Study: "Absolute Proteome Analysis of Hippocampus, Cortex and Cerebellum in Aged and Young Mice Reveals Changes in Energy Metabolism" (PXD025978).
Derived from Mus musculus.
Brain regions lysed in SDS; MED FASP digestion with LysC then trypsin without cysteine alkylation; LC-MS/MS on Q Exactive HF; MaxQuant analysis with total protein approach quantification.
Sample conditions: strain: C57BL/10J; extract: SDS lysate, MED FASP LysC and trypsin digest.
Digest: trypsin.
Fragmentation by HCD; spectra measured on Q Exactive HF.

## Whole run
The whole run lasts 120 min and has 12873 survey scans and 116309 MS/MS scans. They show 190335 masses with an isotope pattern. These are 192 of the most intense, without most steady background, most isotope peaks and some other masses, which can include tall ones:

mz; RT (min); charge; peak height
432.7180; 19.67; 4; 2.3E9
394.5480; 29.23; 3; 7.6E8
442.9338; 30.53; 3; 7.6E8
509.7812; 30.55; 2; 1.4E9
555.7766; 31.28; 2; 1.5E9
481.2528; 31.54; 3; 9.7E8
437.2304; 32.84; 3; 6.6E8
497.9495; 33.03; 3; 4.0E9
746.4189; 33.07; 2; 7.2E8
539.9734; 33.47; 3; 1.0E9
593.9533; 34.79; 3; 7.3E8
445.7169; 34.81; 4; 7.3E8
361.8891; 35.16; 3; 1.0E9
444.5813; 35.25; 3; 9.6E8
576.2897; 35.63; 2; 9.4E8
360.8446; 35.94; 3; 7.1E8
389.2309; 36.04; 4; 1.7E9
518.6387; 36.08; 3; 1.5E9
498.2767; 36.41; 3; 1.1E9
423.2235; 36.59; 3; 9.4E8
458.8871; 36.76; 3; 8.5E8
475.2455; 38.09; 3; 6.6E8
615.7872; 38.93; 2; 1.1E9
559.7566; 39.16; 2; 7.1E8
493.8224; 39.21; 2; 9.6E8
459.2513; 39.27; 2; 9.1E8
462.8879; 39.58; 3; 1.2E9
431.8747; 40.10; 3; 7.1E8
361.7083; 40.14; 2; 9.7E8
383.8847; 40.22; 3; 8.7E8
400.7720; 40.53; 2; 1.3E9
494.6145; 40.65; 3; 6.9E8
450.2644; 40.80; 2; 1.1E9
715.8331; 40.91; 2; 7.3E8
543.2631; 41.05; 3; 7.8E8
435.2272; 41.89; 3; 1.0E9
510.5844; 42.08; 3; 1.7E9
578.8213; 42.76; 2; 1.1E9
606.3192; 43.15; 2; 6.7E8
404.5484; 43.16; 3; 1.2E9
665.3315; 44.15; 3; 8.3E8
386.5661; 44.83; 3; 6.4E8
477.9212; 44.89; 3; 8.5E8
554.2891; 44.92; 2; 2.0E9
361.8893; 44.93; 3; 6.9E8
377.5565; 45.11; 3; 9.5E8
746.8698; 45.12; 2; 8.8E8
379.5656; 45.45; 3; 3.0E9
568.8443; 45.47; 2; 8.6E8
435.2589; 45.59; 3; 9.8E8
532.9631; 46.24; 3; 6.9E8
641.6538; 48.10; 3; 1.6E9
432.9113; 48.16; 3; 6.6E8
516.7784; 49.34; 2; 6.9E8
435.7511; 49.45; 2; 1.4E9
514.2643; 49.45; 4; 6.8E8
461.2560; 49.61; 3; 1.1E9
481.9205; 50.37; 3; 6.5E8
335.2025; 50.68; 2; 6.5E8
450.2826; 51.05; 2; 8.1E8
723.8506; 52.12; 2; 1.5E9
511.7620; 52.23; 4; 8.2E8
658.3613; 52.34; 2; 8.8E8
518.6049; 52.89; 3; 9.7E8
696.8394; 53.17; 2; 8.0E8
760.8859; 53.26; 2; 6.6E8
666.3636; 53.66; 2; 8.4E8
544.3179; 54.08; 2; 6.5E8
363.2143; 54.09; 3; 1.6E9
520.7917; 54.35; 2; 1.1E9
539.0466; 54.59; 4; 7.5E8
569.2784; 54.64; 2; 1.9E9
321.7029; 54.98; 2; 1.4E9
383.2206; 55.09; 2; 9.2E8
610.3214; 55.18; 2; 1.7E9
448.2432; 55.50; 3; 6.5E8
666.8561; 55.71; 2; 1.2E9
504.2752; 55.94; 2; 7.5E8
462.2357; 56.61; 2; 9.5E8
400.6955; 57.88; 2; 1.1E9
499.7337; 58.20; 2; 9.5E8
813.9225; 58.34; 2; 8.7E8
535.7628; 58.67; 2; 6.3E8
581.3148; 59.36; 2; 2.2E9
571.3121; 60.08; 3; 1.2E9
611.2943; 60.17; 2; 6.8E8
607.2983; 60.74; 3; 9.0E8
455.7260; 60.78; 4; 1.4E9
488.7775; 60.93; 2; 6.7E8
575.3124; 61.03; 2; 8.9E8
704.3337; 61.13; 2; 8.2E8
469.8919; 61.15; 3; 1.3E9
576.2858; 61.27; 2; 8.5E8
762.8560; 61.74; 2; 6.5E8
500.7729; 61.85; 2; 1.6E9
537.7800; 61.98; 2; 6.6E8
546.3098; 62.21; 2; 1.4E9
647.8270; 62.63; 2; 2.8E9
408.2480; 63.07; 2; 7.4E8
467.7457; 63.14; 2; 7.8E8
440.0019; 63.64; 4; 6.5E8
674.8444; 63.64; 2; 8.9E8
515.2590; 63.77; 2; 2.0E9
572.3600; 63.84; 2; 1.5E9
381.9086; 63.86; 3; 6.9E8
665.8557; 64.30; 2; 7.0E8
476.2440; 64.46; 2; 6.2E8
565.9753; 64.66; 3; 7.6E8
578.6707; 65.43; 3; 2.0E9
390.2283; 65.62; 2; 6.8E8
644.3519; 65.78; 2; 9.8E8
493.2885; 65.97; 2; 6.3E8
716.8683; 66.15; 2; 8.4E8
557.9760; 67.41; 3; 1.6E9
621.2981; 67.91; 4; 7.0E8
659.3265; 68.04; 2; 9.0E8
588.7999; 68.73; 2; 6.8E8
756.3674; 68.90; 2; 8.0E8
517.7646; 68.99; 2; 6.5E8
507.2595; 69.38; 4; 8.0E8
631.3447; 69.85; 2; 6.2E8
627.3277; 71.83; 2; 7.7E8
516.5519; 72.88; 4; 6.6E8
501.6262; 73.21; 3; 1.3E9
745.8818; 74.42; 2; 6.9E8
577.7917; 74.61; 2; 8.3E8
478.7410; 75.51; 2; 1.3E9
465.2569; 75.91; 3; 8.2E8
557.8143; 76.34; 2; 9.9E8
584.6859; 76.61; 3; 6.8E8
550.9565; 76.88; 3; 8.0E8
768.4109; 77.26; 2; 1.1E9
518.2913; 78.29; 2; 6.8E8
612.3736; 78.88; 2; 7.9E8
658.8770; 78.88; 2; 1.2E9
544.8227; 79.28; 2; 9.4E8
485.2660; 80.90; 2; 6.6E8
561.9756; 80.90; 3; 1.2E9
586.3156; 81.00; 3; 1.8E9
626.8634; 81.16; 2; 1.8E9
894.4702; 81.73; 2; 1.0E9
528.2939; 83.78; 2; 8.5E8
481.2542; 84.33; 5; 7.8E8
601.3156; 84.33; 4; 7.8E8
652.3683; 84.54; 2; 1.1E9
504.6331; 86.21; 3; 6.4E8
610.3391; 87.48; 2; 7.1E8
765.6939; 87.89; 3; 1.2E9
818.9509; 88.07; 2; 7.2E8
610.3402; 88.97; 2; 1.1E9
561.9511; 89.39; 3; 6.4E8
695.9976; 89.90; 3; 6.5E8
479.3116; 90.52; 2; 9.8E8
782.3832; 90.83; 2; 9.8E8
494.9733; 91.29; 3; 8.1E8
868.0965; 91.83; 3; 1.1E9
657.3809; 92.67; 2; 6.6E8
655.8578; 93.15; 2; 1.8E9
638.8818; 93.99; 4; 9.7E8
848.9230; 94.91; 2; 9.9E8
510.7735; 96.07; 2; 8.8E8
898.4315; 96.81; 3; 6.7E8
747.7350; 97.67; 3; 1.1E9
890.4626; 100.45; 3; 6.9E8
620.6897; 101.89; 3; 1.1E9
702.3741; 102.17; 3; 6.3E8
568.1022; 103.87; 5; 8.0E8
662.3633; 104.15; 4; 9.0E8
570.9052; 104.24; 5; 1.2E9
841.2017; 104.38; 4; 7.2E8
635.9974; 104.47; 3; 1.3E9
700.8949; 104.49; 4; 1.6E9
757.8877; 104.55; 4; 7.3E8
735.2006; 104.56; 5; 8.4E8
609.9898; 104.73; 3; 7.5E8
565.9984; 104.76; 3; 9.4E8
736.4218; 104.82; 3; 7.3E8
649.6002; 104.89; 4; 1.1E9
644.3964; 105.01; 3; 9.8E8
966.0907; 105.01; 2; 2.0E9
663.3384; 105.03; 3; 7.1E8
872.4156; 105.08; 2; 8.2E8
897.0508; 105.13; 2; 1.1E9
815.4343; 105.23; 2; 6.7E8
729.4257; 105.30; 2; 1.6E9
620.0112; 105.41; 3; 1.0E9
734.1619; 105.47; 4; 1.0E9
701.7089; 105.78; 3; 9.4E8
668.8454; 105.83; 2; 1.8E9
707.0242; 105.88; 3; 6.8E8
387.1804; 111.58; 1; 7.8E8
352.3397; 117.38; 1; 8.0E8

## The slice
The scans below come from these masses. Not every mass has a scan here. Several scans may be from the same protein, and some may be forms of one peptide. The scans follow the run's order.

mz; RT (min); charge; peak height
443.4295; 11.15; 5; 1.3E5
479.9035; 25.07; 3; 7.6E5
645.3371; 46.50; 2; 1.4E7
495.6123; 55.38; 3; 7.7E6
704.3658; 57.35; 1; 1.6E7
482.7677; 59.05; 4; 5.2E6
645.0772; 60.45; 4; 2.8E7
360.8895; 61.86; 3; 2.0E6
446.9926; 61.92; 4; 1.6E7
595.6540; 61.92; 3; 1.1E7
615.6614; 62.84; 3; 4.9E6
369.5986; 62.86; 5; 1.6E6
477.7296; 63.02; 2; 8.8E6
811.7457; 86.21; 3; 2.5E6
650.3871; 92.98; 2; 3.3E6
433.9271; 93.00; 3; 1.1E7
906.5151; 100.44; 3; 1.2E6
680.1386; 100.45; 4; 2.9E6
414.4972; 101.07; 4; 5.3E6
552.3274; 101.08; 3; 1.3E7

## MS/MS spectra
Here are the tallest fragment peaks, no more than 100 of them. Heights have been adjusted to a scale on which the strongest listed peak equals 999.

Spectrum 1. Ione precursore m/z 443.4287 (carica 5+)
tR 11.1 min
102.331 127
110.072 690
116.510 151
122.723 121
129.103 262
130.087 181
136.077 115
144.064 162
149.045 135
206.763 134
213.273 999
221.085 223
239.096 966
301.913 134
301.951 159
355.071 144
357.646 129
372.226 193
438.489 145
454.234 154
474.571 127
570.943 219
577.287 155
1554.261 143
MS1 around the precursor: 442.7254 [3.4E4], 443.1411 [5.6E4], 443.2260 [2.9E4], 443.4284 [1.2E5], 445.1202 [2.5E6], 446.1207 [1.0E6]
Annotation: no assignments
Candidate: M(ox)NTGGLSGKLTFGEGTQVTVIS
Conf.: 30%
Close rivals: something else - 70%

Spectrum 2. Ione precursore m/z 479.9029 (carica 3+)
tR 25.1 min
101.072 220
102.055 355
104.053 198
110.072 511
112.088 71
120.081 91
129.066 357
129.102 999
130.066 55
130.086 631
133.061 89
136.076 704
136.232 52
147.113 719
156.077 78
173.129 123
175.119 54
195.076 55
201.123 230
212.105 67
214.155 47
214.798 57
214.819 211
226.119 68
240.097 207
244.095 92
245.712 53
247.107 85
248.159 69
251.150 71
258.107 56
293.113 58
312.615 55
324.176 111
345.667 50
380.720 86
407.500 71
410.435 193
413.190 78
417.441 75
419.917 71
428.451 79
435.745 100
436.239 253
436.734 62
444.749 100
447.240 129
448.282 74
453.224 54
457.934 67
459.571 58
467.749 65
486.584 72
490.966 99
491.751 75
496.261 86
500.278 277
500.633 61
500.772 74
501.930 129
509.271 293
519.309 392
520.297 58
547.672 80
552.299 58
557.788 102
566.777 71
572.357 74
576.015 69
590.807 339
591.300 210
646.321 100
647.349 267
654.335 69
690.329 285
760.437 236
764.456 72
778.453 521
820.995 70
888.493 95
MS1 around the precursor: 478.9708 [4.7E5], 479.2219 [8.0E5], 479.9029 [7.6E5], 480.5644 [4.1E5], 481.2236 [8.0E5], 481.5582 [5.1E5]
Annotation: 147.113 -> y1+; 647.349 -> y5+; 324.176 -> y5++; 760.437 -> y6+; 380.720 -> y6++; 888.493 -> y7+; 444.749 -> y7++; 509.271 -> y8++; 590.807 -> y9++; 258.107 -> b2+; 129.102 -> y1-H2O+; 130.086 -> y1-NH3+; 130.066 -> y2-NH3++; 435.745 -> y7-H2O++; 436.239 -> y7-NH3++; 646.321 -> y10-NH3++; 240.097 -> b2-H2O+; 102.055 -> a1+; 101.072 -> immonium Q; 112.088 -> immonium R-NH3; 136.076 -> immonium Y
Candidate: EQYEQLSQREK
Conf.: 99%

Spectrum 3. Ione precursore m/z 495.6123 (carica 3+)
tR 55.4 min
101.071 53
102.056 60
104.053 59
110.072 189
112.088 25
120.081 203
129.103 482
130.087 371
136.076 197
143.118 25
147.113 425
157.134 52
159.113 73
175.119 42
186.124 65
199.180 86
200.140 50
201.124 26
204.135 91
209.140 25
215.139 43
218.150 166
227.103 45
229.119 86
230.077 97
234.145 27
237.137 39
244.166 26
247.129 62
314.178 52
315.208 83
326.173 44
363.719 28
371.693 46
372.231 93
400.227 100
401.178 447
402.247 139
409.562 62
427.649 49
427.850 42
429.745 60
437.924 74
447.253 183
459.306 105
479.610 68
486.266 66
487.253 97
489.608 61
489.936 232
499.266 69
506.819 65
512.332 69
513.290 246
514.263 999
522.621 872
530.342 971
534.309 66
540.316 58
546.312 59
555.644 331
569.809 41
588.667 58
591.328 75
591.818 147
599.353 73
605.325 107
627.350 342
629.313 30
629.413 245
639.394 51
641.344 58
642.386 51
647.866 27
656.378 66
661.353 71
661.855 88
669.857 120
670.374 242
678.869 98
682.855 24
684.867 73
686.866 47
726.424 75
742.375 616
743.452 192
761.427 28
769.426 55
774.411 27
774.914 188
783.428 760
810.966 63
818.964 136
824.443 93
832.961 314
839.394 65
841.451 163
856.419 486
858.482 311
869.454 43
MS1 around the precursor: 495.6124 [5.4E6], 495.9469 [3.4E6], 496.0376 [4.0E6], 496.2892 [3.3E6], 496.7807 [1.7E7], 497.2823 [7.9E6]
Annotation: 175.119 -> y1+; 402.247 -> y3+; 743.452 -> y6+; 372.231 -> y6++; 858.482 -> y7+; 429.745 -> y7++; 627.350 -> b5+; 314.178 -> b5++; 742.375 -> b6+; 371.693 -> b6++; 726.424 -> y6-NH3+; 841.451 -> y7-NH3+; 839.394 -> b7-H2O+; 489.608 -> parent-H2O+++; 489.936 -> parent-NH3+++; 101.071 -> immonium Q; 112.088 -> immonium R-NH3
Candidate: TQRIQDDIINLR
Conf.: 80%
Close rivals: something else - 20%

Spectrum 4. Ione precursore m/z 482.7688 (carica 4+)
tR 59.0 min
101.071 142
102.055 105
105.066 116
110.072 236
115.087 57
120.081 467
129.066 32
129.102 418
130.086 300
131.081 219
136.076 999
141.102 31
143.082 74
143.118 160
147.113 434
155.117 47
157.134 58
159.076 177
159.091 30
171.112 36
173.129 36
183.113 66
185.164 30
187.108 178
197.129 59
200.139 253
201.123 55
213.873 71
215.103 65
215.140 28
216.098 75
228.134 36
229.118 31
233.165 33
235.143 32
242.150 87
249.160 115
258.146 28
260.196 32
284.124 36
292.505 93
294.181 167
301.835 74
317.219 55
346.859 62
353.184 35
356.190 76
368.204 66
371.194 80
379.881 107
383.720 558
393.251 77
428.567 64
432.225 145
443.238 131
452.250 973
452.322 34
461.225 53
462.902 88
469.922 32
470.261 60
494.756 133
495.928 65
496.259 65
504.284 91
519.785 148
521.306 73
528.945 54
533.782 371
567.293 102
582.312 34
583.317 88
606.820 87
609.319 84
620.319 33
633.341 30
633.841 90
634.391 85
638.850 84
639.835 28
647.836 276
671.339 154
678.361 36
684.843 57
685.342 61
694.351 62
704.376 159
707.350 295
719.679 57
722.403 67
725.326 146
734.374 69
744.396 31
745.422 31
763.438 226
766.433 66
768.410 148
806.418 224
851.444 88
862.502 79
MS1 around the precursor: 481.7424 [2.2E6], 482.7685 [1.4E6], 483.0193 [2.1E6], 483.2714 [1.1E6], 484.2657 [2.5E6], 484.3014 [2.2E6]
Annotation: 147.113 -> y1+; 294.181 -> y2+; 393.251 -> y3+; 197.129 -> y3++; 521.306 -> y4+; 634.391 -> y5+; 763.438 -> y6+; 862.502 -> y7+; 766.433 -> b6+; 383.720 -> b6++; 452.250 -> b7++; 301.835 -> b7+++; 533.782 -> b8++; 356.190 -> b8+++; 583.317 -> b9++; 647.836 -> b10++; 432.225 -> b10+++; 704.376 -> b11++; 469.922 -> b11+++; 768.410 -> b12++; 129.102 -> y1-H2O+; 130.086 -> y1-NH3+; 504.284 -> y4-NH3+; 745.422 -> y6-H2O+; 694.351 -> y11-H2O++; 200.139 -> QV-CO internal; 201.123 -> VE-CO internal; 228.134 -> QV internal; 229.118 -> VE internal; 242.150 -> LQ internal; 353.184 -> ELQ-H2O internal; 371.194 -> ELQ internal; 470.261 -> VELQ internal; 101.071 -> immonium Q; 102.055 -> immonium E; 110.072 -> immonium H; 120.081 -> immonium F; 136.076 -> immonium Y
Candidate: RPRLQDHYVELQVFK
Conf.: 99%

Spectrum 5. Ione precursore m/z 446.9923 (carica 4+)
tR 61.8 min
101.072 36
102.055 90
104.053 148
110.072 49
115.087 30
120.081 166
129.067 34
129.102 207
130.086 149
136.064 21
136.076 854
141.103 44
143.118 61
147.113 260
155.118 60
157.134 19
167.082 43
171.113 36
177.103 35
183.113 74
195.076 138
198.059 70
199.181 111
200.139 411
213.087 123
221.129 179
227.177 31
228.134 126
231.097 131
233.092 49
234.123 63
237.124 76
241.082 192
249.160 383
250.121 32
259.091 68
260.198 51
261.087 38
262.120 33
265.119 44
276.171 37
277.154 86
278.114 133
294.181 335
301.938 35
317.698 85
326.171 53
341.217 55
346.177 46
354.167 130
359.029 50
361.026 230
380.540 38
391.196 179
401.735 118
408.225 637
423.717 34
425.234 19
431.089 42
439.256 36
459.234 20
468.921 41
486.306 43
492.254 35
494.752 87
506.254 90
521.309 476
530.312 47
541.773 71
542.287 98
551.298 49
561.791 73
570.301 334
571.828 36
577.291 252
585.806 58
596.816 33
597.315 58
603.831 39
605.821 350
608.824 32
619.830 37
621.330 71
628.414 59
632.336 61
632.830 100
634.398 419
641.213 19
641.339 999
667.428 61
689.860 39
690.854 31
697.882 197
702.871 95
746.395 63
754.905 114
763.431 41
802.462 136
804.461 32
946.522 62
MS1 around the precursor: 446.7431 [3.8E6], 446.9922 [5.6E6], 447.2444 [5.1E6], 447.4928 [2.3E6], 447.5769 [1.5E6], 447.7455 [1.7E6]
Annotation: 147.113 -> y1+; 294.181 -> y2+; 570.301 -> y9++; 380.540 -> y9+++; 605.821 -> y10++; 641.339 -> y11++; 697.882 -> y12++; 754.905 -> y13++; 277.154 -> b2+; 391.196 -> b3+; 746.395 -> b13++; 129.102 -> y1-H2O+; 130.086 -> y1-NH3+; 276.171 -> y2-H2O+; 561.791 -> y9-NH3++; 596.816 -> y10-H2O++; 597.315 -> y10-NH3++; 632.336 -> y11-H2O++; 632.830 -> y11-NH3++; 249.160 -> a2+; 120.081 -> immonium F; 136.076 -> immonium Y
Candidate: LYNIAAPSRSFRDFK
Conf.: 99%

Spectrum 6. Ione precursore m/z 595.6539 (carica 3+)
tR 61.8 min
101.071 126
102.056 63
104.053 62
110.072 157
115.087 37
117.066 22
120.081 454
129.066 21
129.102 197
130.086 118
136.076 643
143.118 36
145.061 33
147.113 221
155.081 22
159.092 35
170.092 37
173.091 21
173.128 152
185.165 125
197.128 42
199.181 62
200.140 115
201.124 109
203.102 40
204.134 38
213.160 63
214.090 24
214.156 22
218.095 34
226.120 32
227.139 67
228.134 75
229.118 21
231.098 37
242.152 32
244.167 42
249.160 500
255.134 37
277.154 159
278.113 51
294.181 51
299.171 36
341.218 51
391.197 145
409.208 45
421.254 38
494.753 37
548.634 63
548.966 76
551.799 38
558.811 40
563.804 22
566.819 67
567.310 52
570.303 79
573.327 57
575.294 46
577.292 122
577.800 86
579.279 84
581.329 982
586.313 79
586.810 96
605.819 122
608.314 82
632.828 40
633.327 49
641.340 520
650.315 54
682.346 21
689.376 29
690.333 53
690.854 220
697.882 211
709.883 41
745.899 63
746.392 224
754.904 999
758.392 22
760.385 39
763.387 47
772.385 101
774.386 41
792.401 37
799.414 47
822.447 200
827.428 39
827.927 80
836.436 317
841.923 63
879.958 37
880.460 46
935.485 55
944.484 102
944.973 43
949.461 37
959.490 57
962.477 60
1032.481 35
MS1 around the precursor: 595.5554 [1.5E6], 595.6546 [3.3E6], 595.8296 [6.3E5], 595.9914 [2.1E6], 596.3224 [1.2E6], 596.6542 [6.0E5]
The same neutral mass as scan 5, in a different charge state and at about the same time. Recurring here: that scan's b13++, y1+, y2+, y9++, y10++, y11++, y12++ and y13++.
Annotation: 147.113 -> y1+; 294.181 -> y2+; 409.208 -> y3+; 799.414 -> y6+; 570.303 -> y9++; 605.819 -> y10++; 641.340 -> y11++; 697.882 -> y12++; 754.904 -> y13++; 836.436 -> y14++; 277.154 -> b2+; 391.197 -> b3+; 746.392 -> b13++; 129.102 -> y1-H2O+; 130.086 -> y1-NH3+; 632.828 -> y11-NH3++; 689.376 -> y12-NH3++; 745.899 -> y13-H2O++; 827.428 -> y14-H2O++; 827.927 -> y14-NH3++; 249.160 -> a2+; 200.140 -> NI-CO internal; 228.134 -> NI internal; 278.113 -> YN internal; 299.171 -> NIA internal; 575.294 -> PSRSF internal; 120.081 -> immonium F; 136.076 -> immonium Y; 633.327 -> y11-NH3++ isotope
Candidate: LYNIAAPSRSFRDFK
Conf.: 99%

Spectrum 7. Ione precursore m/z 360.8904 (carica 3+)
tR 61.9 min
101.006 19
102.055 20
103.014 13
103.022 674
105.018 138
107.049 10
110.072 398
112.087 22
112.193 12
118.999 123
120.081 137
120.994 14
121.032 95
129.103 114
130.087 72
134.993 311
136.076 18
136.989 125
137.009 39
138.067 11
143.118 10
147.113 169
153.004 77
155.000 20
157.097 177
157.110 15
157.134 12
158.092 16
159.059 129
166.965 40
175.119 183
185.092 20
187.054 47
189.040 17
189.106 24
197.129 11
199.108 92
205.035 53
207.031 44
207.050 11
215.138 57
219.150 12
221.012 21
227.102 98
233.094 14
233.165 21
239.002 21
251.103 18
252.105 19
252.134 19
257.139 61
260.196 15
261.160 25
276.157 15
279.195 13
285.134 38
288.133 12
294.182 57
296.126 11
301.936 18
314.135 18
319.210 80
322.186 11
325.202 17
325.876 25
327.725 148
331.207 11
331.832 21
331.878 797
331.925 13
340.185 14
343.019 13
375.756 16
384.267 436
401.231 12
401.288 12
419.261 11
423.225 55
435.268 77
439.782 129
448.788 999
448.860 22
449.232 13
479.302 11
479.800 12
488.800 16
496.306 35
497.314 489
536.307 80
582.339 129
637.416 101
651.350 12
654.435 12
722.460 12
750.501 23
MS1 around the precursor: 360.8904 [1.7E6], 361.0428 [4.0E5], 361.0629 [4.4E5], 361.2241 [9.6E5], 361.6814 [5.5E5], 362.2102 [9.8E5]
Annotation: 175.119 -> y1+; 401.288 -> y3+; 279.195 -> y4++; 654.435 -> y5+; 327.725 -> y5++; 384.267 -> y6++; 448.788 -> y7++; 497.314 -> y8++; 331.878 -> y8+++; 185.092 -> b2+; 314.135 -> b3+; 157.110 -> y1-H2O+; 158.092 -> y1-NH3+; 637.416 -> y5-NH3+; 319.210 -> y5-NH3++; 750.501 -> y6-NH3+; 375.756 -> y6-NH3++; 439.782 -> y7-H2O++; 488.800 -> y8-NH3++; 296.126 -> b3-H2O+; 157.097 -> a2+; 340.185 -> PEL internal; 102.055 -> immonium E; 112.087 -> immonium R-NH3
Candidate: SPELPRILR
Conf.: 99%

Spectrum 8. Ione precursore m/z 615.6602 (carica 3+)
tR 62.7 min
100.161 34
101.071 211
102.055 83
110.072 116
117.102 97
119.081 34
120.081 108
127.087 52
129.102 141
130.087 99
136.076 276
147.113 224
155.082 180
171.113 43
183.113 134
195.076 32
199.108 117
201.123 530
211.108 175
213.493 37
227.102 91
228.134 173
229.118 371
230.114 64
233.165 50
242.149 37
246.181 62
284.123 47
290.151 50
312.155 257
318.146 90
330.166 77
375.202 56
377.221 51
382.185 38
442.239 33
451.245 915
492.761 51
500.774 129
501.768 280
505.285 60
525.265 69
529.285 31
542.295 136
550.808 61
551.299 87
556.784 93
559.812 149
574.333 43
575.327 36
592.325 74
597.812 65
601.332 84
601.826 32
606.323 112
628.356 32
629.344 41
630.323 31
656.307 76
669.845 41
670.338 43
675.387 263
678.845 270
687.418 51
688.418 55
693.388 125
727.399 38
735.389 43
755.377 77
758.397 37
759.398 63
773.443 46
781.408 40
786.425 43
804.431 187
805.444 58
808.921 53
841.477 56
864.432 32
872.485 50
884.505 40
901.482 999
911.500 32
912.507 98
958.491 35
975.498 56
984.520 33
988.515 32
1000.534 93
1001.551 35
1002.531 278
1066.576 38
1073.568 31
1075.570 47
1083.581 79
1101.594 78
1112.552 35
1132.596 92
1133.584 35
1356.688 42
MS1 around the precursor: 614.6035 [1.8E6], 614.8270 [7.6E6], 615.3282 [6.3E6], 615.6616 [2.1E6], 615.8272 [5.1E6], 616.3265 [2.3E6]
Annotation: 147.113 -> y1+; 773.443 -> y6+; 975.498 -> y8+; 1112.552 -> y9+; 556.784 -> y9++; 630.323 -> y10++; 1356.688 -> y11+; 678.845 -> y11++; 735.389 -> y12++; 808.921 -> y13++; 228.134 -> b2+; 375.202 -> b3+; 129.102 -> y1-H2O+; 130.087 -> y1-NH3+; 669.845 -> y11-H2O++; 670.338 -> y11-NH3++; 864.432 -> y14-NH3++; 211.108 -> b2-NH3+; 101.071 -> immonium Q; 110.072 -> immonium H; 120.081 -> immonium F; 136.076 -> immonium Y
Candidate: VQFIPFHSDLGYRHK selected as M+1
Conf.: 99%

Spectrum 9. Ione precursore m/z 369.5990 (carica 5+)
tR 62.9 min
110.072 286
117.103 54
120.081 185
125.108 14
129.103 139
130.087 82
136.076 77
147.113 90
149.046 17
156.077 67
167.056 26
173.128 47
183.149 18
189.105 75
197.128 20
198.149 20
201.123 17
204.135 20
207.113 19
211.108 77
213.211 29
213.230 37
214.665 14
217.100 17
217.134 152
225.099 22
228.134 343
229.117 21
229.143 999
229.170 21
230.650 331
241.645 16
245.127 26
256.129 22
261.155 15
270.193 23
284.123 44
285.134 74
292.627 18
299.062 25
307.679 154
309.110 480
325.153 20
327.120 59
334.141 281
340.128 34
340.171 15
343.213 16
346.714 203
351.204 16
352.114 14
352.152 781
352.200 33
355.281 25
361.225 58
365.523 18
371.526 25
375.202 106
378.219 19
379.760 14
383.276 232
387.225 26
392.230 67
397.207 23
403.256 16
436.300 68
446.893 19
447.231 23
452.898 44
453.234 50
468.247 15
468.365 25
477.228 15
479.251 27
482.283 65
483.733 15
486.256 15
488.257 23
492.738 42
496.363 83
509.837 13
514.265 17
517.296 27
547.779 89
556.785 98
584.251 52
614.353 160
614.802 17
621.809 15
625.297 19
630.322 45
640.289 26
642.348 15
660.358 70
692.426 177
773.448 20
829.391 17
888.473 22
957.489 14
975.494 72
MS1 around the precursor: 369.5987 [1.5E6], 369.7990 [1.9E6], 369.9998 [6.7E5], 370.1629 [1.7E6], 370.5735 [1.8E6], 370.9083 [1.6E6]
Annotation: 147.113 -> y1+; 660.358 -> y5+; 773.448 -> y6+; 387.225 -> y6++; 888.473 -> y7+; 975.494 -> y8+; 488.257 -> y8++; 556.785 -> y9++; 371.526 -> y9+++; 630.322 -> y10++; 452.898 -> y11+++; 228.134 -> b2+; 375.202 -> b3+; 129.103 -> y1-H2O+; 130.087 -> y1-NH3+; 957.489 -> y8-H2O+; 479.251 -> y8-H2O++; 547.779 -> y9-H2O++; 621.809 -> y10-NH3++; 211.108 -> b2-NH3+; 340.128 -> HSD internal; 584.251 -> PFHSD internal; 110.072 -> immonium H; 120.081 -> immonium F; 136.076 -> immonium Y; 453.234 -> y11+++ isotope
Candidate: VQFIPFHSDLGYRHK
Conf.: 99%

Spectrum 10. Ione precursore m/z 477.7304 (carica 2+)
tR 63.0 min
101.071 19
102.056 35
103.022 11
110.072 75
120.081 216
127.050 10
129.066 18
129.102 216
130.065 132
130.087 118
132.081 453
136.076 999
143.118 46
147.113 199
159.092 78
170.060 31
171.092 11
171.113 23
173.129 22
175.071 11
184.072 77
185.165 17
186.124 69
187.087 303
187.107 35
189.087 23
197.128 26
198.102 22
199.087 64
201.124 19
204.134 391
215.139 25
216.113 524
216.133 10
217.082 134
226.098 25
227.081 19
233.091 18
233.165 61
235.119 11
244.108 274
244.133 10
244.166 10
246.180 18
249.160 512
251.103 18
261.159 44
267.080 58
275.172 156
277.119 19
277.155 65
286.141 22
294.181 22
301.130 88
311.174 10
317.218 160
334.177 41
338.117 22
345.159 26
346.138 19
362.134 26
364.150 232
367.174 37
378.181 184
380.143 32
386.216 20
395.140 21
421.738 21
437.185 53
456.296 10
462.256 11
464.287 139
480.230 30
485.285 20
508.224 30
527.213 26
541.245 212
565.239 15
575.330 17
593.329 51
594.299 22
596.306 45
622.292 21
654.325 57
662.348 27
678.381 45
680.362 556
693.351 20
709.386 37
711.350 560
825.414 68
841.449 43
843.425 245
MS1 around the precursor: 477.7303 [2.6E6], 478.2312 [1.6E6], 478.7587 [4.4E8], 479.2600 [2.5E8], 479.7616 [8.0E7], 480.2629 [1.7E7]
Annotation: 147.113 -> y1+; 204.134 -> y2+; 275.172 -> y3+; 378.181 -> y4+; 541.245 -> y5+; 654.325 -> y6+; 711.350 -> y7+; 244.108 -> b2+; 301.130 -> b3+; 129.102 -> y1-H2O+; 130.087 -> y1-NH3+; 186.124 -> y2-H2O+; 187.107 -> y2-NH3+; 226.098 -> b2-H2O+; 216.113 -> a2+; 101.071 -> AG-CO internal; 129.066 -> AG internal; 143.118 -> GL-CO internal; 171.113 -> GL internal; 249.160 -> LY-CO internal; 267.080 -> YC internal; 277.155 -> LY internal; 334.177 -> GLY internal; 338.117 -> YCA internal; 395.140 -> YCAG internal; 437.185 -> GLYC internal; 136.076 -> immonium Y; 159.092 -> immonium W
Candidate: GWGLYCAGK
Conf.: 99%

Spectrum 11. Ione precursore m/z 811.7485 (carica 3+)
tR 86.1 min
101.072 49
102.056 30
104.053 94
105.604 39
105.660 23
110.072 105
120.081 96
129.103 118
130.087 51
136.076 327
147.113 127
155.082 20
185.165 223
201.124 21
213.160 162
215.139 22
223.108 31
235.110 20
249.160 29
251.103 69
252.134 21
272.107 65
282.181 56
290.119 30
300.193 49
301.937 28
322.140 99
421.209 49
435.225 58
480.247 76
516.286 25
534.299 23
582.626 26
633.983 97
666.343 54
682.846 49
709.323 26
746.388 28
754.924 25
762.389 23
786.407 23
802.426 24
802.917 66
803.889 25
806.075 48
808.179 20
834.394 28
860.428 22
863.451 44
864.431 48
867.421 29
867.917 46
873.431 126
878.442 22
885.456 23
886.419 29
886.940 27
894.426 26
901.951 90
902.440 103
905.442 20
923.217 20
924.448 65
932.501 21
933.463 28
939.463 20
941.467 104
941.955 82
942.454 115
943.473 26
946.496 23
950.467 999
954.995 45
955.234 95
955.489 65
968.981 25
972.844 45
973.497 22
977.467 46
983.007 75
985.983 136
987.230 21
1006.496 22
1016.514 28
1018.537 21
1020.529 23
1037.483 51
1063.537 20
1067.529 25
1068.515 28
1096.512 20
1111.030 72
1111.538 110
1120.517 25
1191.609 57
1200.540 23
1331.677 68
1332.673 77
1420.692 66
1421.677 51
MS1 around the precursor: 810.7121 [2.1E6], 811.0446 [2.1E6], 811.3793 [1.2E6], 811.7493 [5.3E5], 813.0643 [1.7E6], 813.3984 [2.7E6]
Annotation: 147.113 -> y1+; 932.501 -> y8+; 1191.609 -> y10+; 1420.692 -> y12+; 873.431 -> y15++; 901.951 -> y16++; 950.467 -> y17++; 985.983 -> y18++; 1067.529 -> y19++; 1111.030 -> y20++; 213.160 -> b2+; 300.193 -> b3+; 534.299 -> b5+; 129.103 -> y1-H2O+; 130.087 -> y1-NH3+; 864.431 -> y15-H2O++; 941.467 -> y17-H2O++; 941.955 -> y17-NH3++; 977.467 -> y18-NH3++; 282.181 -> b3-H2O+; 516.286 -> b5-H2O+; 185.165 -> a2+; 806.075 -> parent-NH3+++; 155.082 -> PG internal; 201.124 -> LS internal; 223.108 -> SY-CO internal; 235.110 -> YA internal; 251.103 -> SY internal; 252.134 -> PGP internal; 322.140 -> SYA internal; 435.225 -> LSYA internal; 480.247 -> PGPLD internal; 101.072 -> immonium Q; 102.056 -> immonium E; 104.053 -> immonium M; 136.076 -> immonium Y; 942.454 -> y17-NH3++ isotope; 1111.538 -> y20++ isotope
Candidate: VLSYAPGPLDNDMQQLARETSK
Conf.: 90%

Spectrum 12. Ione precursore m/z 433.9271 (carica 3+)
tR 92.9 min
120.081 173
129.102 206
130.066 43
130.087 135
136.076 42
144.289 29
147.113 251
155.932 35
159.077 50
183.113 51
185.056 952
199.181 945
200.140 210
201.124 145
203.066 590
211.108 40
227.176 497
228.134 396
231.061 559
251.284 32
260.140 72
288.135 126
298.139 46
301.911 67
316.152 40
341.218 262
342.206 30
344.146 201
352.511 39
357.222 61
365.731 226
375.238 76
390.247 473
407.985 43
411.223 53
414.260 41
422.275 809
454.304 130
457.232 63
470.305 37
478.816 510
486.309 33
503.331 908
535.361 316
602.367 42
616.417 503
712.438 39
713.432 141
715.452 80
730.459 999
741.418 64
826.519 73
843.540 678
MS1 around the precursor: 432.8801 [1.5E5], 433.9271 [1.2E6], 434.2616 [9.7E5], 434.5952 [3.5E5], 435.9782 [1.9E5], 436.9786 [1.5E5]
Annotation: 147.113 -> y1+; 390.247 -> y3+; 503.331 -> y4+; 616.417 -> y5+; 730.459 -> y6+; 365.731 -> y6++; 843.540 -> y7+; 422.275 -> y7++; 478.816 -> y8++; 535.361 -> y9++; 231.061 -> b2+; 344.146 -> b3+; 457.232 -> b4+; 129.102 -> y1-H2O+; 130.087 -> y1-NH3+; 486.309 -> y4-NH3+; 713.432 -> y6-NH3+; 357.222 -> y6-NH3++; 826.519 -> y7-NH3+; 470.305 -> y8-NH3++; 203.066 -> a2+; 316.152 -> a3+; 183.113 -> IS-H2O internal; 199.181 -> LI-CO internal; 200.140 -> LN-CO internal; 201.124 -> IS internal; 227.176 -> LI internal; 228.134 -> LN internal; 341.218 -> ILN internal; 342.206 -> DLI internal; 454.304 -> LILN internal
Candidate: DDLILNIISRK
Conf.: 99%

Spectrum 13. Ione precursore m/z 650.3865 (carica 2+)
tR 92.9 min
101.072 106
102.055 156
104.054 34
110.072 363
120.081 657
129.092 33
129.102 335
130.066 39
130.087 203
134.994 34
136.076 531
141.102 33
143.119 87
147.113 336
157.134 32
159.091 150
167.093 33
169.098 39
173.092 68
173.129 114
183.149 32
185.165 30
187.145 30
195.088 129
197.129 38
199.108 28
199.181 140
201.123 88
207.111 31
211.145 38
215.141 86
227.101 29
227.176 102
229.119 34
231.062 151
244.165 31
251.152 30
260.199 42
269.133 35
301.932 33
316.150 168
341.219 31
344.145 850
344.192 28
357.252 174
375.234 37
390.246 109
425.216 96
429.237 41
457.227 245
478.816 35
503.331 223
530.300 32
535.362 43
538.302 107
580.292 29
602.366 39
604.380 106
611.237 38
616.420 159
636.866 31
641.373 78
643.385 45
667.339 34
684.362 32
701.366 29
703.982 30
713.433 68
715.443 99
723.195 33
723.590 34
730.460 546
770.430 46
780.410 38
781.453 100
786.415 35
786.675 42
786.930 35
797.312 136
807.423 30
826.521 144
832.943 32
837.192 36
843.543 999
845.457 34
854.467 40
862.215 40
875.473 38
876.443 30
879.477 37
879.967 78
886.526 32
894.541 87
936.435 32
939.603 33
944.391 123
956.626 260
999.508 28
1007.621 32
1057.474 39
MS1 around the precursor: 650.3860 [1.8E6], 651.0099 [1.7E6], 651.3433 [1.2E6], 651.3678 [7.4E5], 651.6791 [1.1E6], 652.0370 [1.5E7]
The same neutral mass as scan 12, in a different charge state and at about the same time. Shared peaks include scan 12's y1+, y3+, y4+, y5+, y6+, y7+, y8++ and y9++.
Annotation: 147.113 -> y1+; 390.246 -> y3+; 503.331 -> y4+; 616.420 -> y5+; 730.460 -> y6+; 843.543 -> y7+; 956.626 -> y8+; 478.816 -> y8++; 535.362 -> y9++; 231.062 -> b2+; 344.145 -> b3+; 457.227 -> b4+; 684.362 -> b6+; 129.102 -> y1-H2O+; 130.087 -> y1-NH3+; 713.433 -> y6-NH3+; 826.521 -> y7-NH3+; 939.603 -> y8-NH3+; 667.339 -> b6-NH3+; 780.410 -> b7-NH3+; 316.150 -> a3+; 429.237 -> a4+; 173.129 -> IS-CO internal; 199.181 -> LI-CO internal; 201.123 -> IS internal; 227.176 -> LI internal; 229.119 -> DL internal; 341.219 -> ILN internal
Candidate: DDLILNIISRK
Conf.: 99%

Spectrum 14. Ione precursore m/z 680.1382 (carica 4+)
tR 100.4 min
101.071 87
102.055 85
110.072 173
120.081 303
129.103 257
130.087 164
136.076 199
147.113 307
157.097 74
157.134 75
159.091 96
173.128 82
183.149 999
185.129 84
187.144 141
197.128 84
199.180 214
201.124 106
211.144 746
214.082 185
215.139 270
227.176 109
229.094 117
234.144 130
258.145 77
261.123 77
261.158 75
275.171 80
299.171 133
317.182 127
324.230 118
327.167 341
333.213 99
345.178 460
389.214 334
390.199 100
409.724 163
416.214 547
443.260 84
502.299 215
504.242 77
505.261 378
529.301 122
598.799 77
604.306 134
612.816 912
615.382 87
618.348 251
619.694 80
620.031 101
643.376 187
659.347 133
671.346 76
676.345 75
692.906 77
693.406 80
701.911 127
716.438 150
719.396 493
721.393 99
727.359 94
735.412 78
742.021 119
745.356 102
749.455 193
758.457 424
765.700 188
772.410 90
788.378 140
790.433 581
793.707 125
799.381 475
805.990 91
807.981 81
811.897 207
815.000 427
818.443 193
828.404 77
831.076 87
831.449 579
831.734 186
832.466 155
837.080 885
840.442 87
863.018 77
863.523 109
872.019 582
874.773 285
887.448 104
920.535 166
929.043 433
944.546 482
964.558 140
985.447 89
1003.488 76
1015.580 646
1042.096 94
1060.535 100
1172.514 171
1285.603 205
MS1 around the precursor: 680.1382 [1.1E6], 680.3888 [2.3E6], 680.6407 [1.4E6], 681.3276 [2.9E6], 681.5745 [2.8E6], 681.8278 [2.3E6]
Annotation: 147.113 -> y1+; 234.144 -> y2+; 333.213 -> y3+; 505.261 -> y5+; 618.348 -> y6+; 719.396 -> y7+; 790.433 -> y8+; 701.911 -> b12++; 758.457 -> b13++; 815.000 -> b14++; 872.019 -> b15++; 929.043 -> b16++; 619.694 -> b16+++; 964.558 -> b17++; 643.376 -> b17+++; 129.103 -> y1-H2O+; 130.087 -> y1-NH3+; 772.410 -> y8-H2O+; 692.906 -> b12-H2O++; 693.406 -> b12-NH3++; 749.455 -> b13-H2O++; 805.990 -> b14-H2O++; 863.018 -> b15-H2O++; 920.535 -> b16-NH3++; 1042.096 -> b19-NH3++; 102.055 -> a1+; 215.139 -> a2+; 299.171 -> GLQ internal; 101.071 -> immonium Q; 620.031 -> b16+++ isotope; 863.523 -> b15-H2O++ isotope
Candidate: ELPRPEGLQRLLLINNAATLGDVSK
Conf.: 99%

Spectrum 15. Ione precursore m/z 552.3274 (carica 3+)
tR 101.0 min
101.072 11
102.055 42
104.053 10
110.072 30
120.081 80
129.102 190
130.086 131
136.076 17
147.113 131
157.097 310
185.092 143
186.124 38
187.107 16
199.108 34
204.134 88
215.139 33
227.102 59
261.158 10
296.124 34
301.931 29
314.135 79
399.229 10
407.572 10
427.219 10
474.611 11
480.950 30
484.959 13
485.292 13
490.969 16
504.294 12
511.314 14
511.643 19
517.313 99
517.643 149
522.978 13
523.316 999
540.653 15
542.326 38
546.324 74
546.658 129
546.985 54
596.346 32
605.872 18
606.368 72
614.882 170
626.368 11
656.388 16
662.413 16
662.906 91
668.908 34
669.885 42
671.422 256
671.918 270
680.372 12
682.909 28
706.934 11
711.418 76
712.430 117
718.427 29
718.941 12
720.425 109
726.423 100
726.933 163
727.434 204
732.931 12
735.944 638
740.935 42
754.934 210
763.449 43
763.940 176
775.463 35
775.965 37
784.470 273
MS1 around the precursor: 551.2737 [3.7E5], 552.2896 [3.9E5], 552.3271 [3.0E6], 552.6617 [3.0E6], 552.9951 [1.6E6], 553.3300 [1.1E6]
Relative to scan 7, the neutral mass is about 574.31 Da heavier. The peaks in common include scan 7's b2+ and b3+. Moved by the same mass, divided by the ion's charge: that scan's y5++ to 614.882 (y10++ here), y6++ to 671.422 (y11++ here), y7++ to 735.944 (y12++ here), y8++ to 784.470 (y13++ here).
Annotation: 147.113 -> y1+; 204.134 -> y2+; 614.882 -> y10++; 671.422 -> y11++; 735.944 -> y12++; 490.969 -> y12+++; 784.470 -> y13++; 185.092 -> b2+; 314.135 -> b3+; 427.219 -> b4+; 680.372 -> b6+; 596.346 -> b10++; 669.885 -> b11++; 726.423 -> b12++; 754.934 -> b13++; 129.102 -> y1-H2O+; 130.086 -> y1-NH3+; 186.124 -> y2-H2O+; 187.107 -> y2-NH3+; 605.872 -> y10-H2O++; 606.368 -> y10-NH3++; 662.413 -> y11-H2O++; 662.906 -> y11-NH3++; 726.933 -> y12-H2O++; 727.434 -> y12-NH3++; 775.463 -> y13-H2O++; 296.124 -> b3-H2O+; 523.316 -> b9-NH3++; 157.097 -> a2+; 546.324 -> parent-H2O+++; 199.108 -> PE-CO internal; 227.102 -> PE internal; 261.158 -> FL internal; 102.055 -> immonium E; 120.081 -> immonium F; 546.658 -> parent-H2O+++ isotope; 775.965 -> y13-H2O++ isotope
Candidate: SPELPRILREFLGK
Conf.: 99%

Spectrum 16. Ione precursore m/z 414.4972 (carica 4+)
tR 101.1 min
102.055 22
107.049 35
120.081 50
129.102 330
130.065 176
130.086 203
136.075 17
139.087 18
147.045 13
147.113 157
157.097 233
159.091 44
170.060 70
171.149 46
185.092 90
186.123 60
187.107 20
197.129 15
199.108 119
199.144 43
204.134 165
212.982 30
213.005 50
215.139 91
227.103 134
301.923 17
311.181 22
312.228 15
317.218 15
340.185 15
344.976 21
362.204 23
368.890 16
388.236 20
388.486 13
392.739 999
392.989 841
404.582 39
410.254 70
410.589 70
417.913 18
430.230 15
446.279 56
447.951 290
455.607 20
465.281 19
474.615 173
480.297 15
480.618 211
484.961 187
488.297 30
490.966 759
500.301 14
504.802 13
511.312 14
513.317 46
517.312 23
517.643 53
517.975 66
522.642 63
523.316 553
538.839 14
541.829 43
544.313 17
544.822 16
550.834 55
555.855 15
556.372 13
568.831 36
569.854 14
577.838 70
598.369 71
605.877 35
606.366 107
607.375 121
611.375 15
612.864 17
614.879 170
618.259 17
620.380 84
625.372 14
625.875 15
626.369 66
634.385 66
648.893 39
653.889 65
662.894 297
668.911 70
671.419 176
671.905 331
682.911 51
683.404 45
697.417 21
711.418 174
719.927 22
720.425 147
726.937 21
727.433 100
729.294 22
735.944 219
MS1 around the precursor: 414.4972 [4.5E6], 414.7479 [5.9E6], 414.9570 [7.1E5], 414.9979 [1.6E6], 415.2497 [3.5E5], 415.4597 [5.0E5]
Same neutral mass as scan 15, at another charge and at about the same time. Recurring here: that scan's b2+, y1+, y2+, y10++, y11++, y12++ and y12+++.
Annotation: 147.113 -> y1+; 204.134 -> y2+; 317.218 -> y3+; 614.879 -> y10++; 410.254 -> y10+++; 671.419 -> y11++; 447.951 -> y11+++; 735.944 -> y12++; 490.966 -> y12+++; 523.316 -> y13+++; 392.739 -> y13++++; 185.092 -> b2+; 129.102 -> y1-H2O+; 130.086 -> y1-NH3+; 186.123 -> y2-H2O+; 187.107 -> y2-NH3+; 446.279 -> y4-H2O+; 605.877 -> y10-H2O++; 606.366 -> y10-NH3++; 726.937 -> y12-H2O++; 727.433 -> y12-NH3++; 157.097 -> a2+; 340.185 -> PEL internal; 102.055 -> immonium E; 120.081 -> immonium F; 392.989 -> y13++++ isotope; 410.589 -> y10+++ isotope
Candidate: SPELPRILREFLGK
Conf.: 99%

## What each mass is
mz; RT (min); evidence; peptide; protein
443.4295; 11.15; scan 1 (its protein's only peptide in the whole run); M(ox)NTGGLSGKLTFGEGTQVTVIS (only a guess); Traj2, if the peptide is right (rests on one peptide)
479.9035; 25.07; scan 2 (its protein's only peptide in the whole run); EQYEQLSQREK; Pard3 (rests on one peptide)
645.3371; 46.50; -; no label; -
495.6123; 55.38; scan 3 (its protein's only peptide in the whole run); TQRIQDDIINLR (uncertain); Ccdc63, if the peptide is right (rests on one peptide)
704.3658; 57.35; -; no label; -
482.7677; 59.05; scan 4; RPRLQDHYVELQVFK; Mcam
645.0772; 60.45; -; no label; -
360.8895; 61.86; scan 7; SPELPRILR; Abhd12
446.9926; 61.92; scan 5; LYNIAAPSRSFRDFK; Abhd12
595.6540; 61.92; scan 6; LYNIAAPSRSFRDFK; Abhd12
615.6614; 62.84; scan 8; VQFIPFHSDLGYRHK selected as M+1; Abhd12
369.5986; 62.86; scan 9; VQFIPFHSDLGYRHK; Abhd12
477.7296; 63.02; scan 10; GWGLYCAGK; Spr
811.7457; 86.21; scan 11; VLSYAPGPLDNDMQQLARETSK; Spr
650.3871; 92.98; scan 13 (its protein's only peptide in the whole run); DDLILNIISRK; Tmem126a (rests on one peptide)
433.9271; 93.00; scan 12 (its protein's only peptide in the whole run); DDLILNIISRK; Tmem126a (rests on one peptide)
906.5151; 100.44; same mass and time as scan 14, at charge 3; ELPRPEGLQRLLLINNAATLGDVSK; Spr
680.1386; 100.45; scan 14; ELPRPEGLQRLLLINNAATLGDVSK; Spr
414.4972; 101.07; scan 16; SPELPRILREFLGK; Abhd12
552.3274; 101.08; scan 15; SPELPRILREFLGK; Abhd12

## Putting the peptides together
- Scans 5, 6, 7, 8, 9, 15 and 16: 4 peptides of Lysophosphatidylserine lipase ABHD12 (Abhd12, Q99LR1). These scans cover residues 344-373 and 378-391 of its 398 residues.
- Scans 10, 11 and 14: 3 peptides of Sepiapterin reductase (Spr, Q64105). These scans cover residues 86-110, 167-175 and 194-215 of its 261 residues.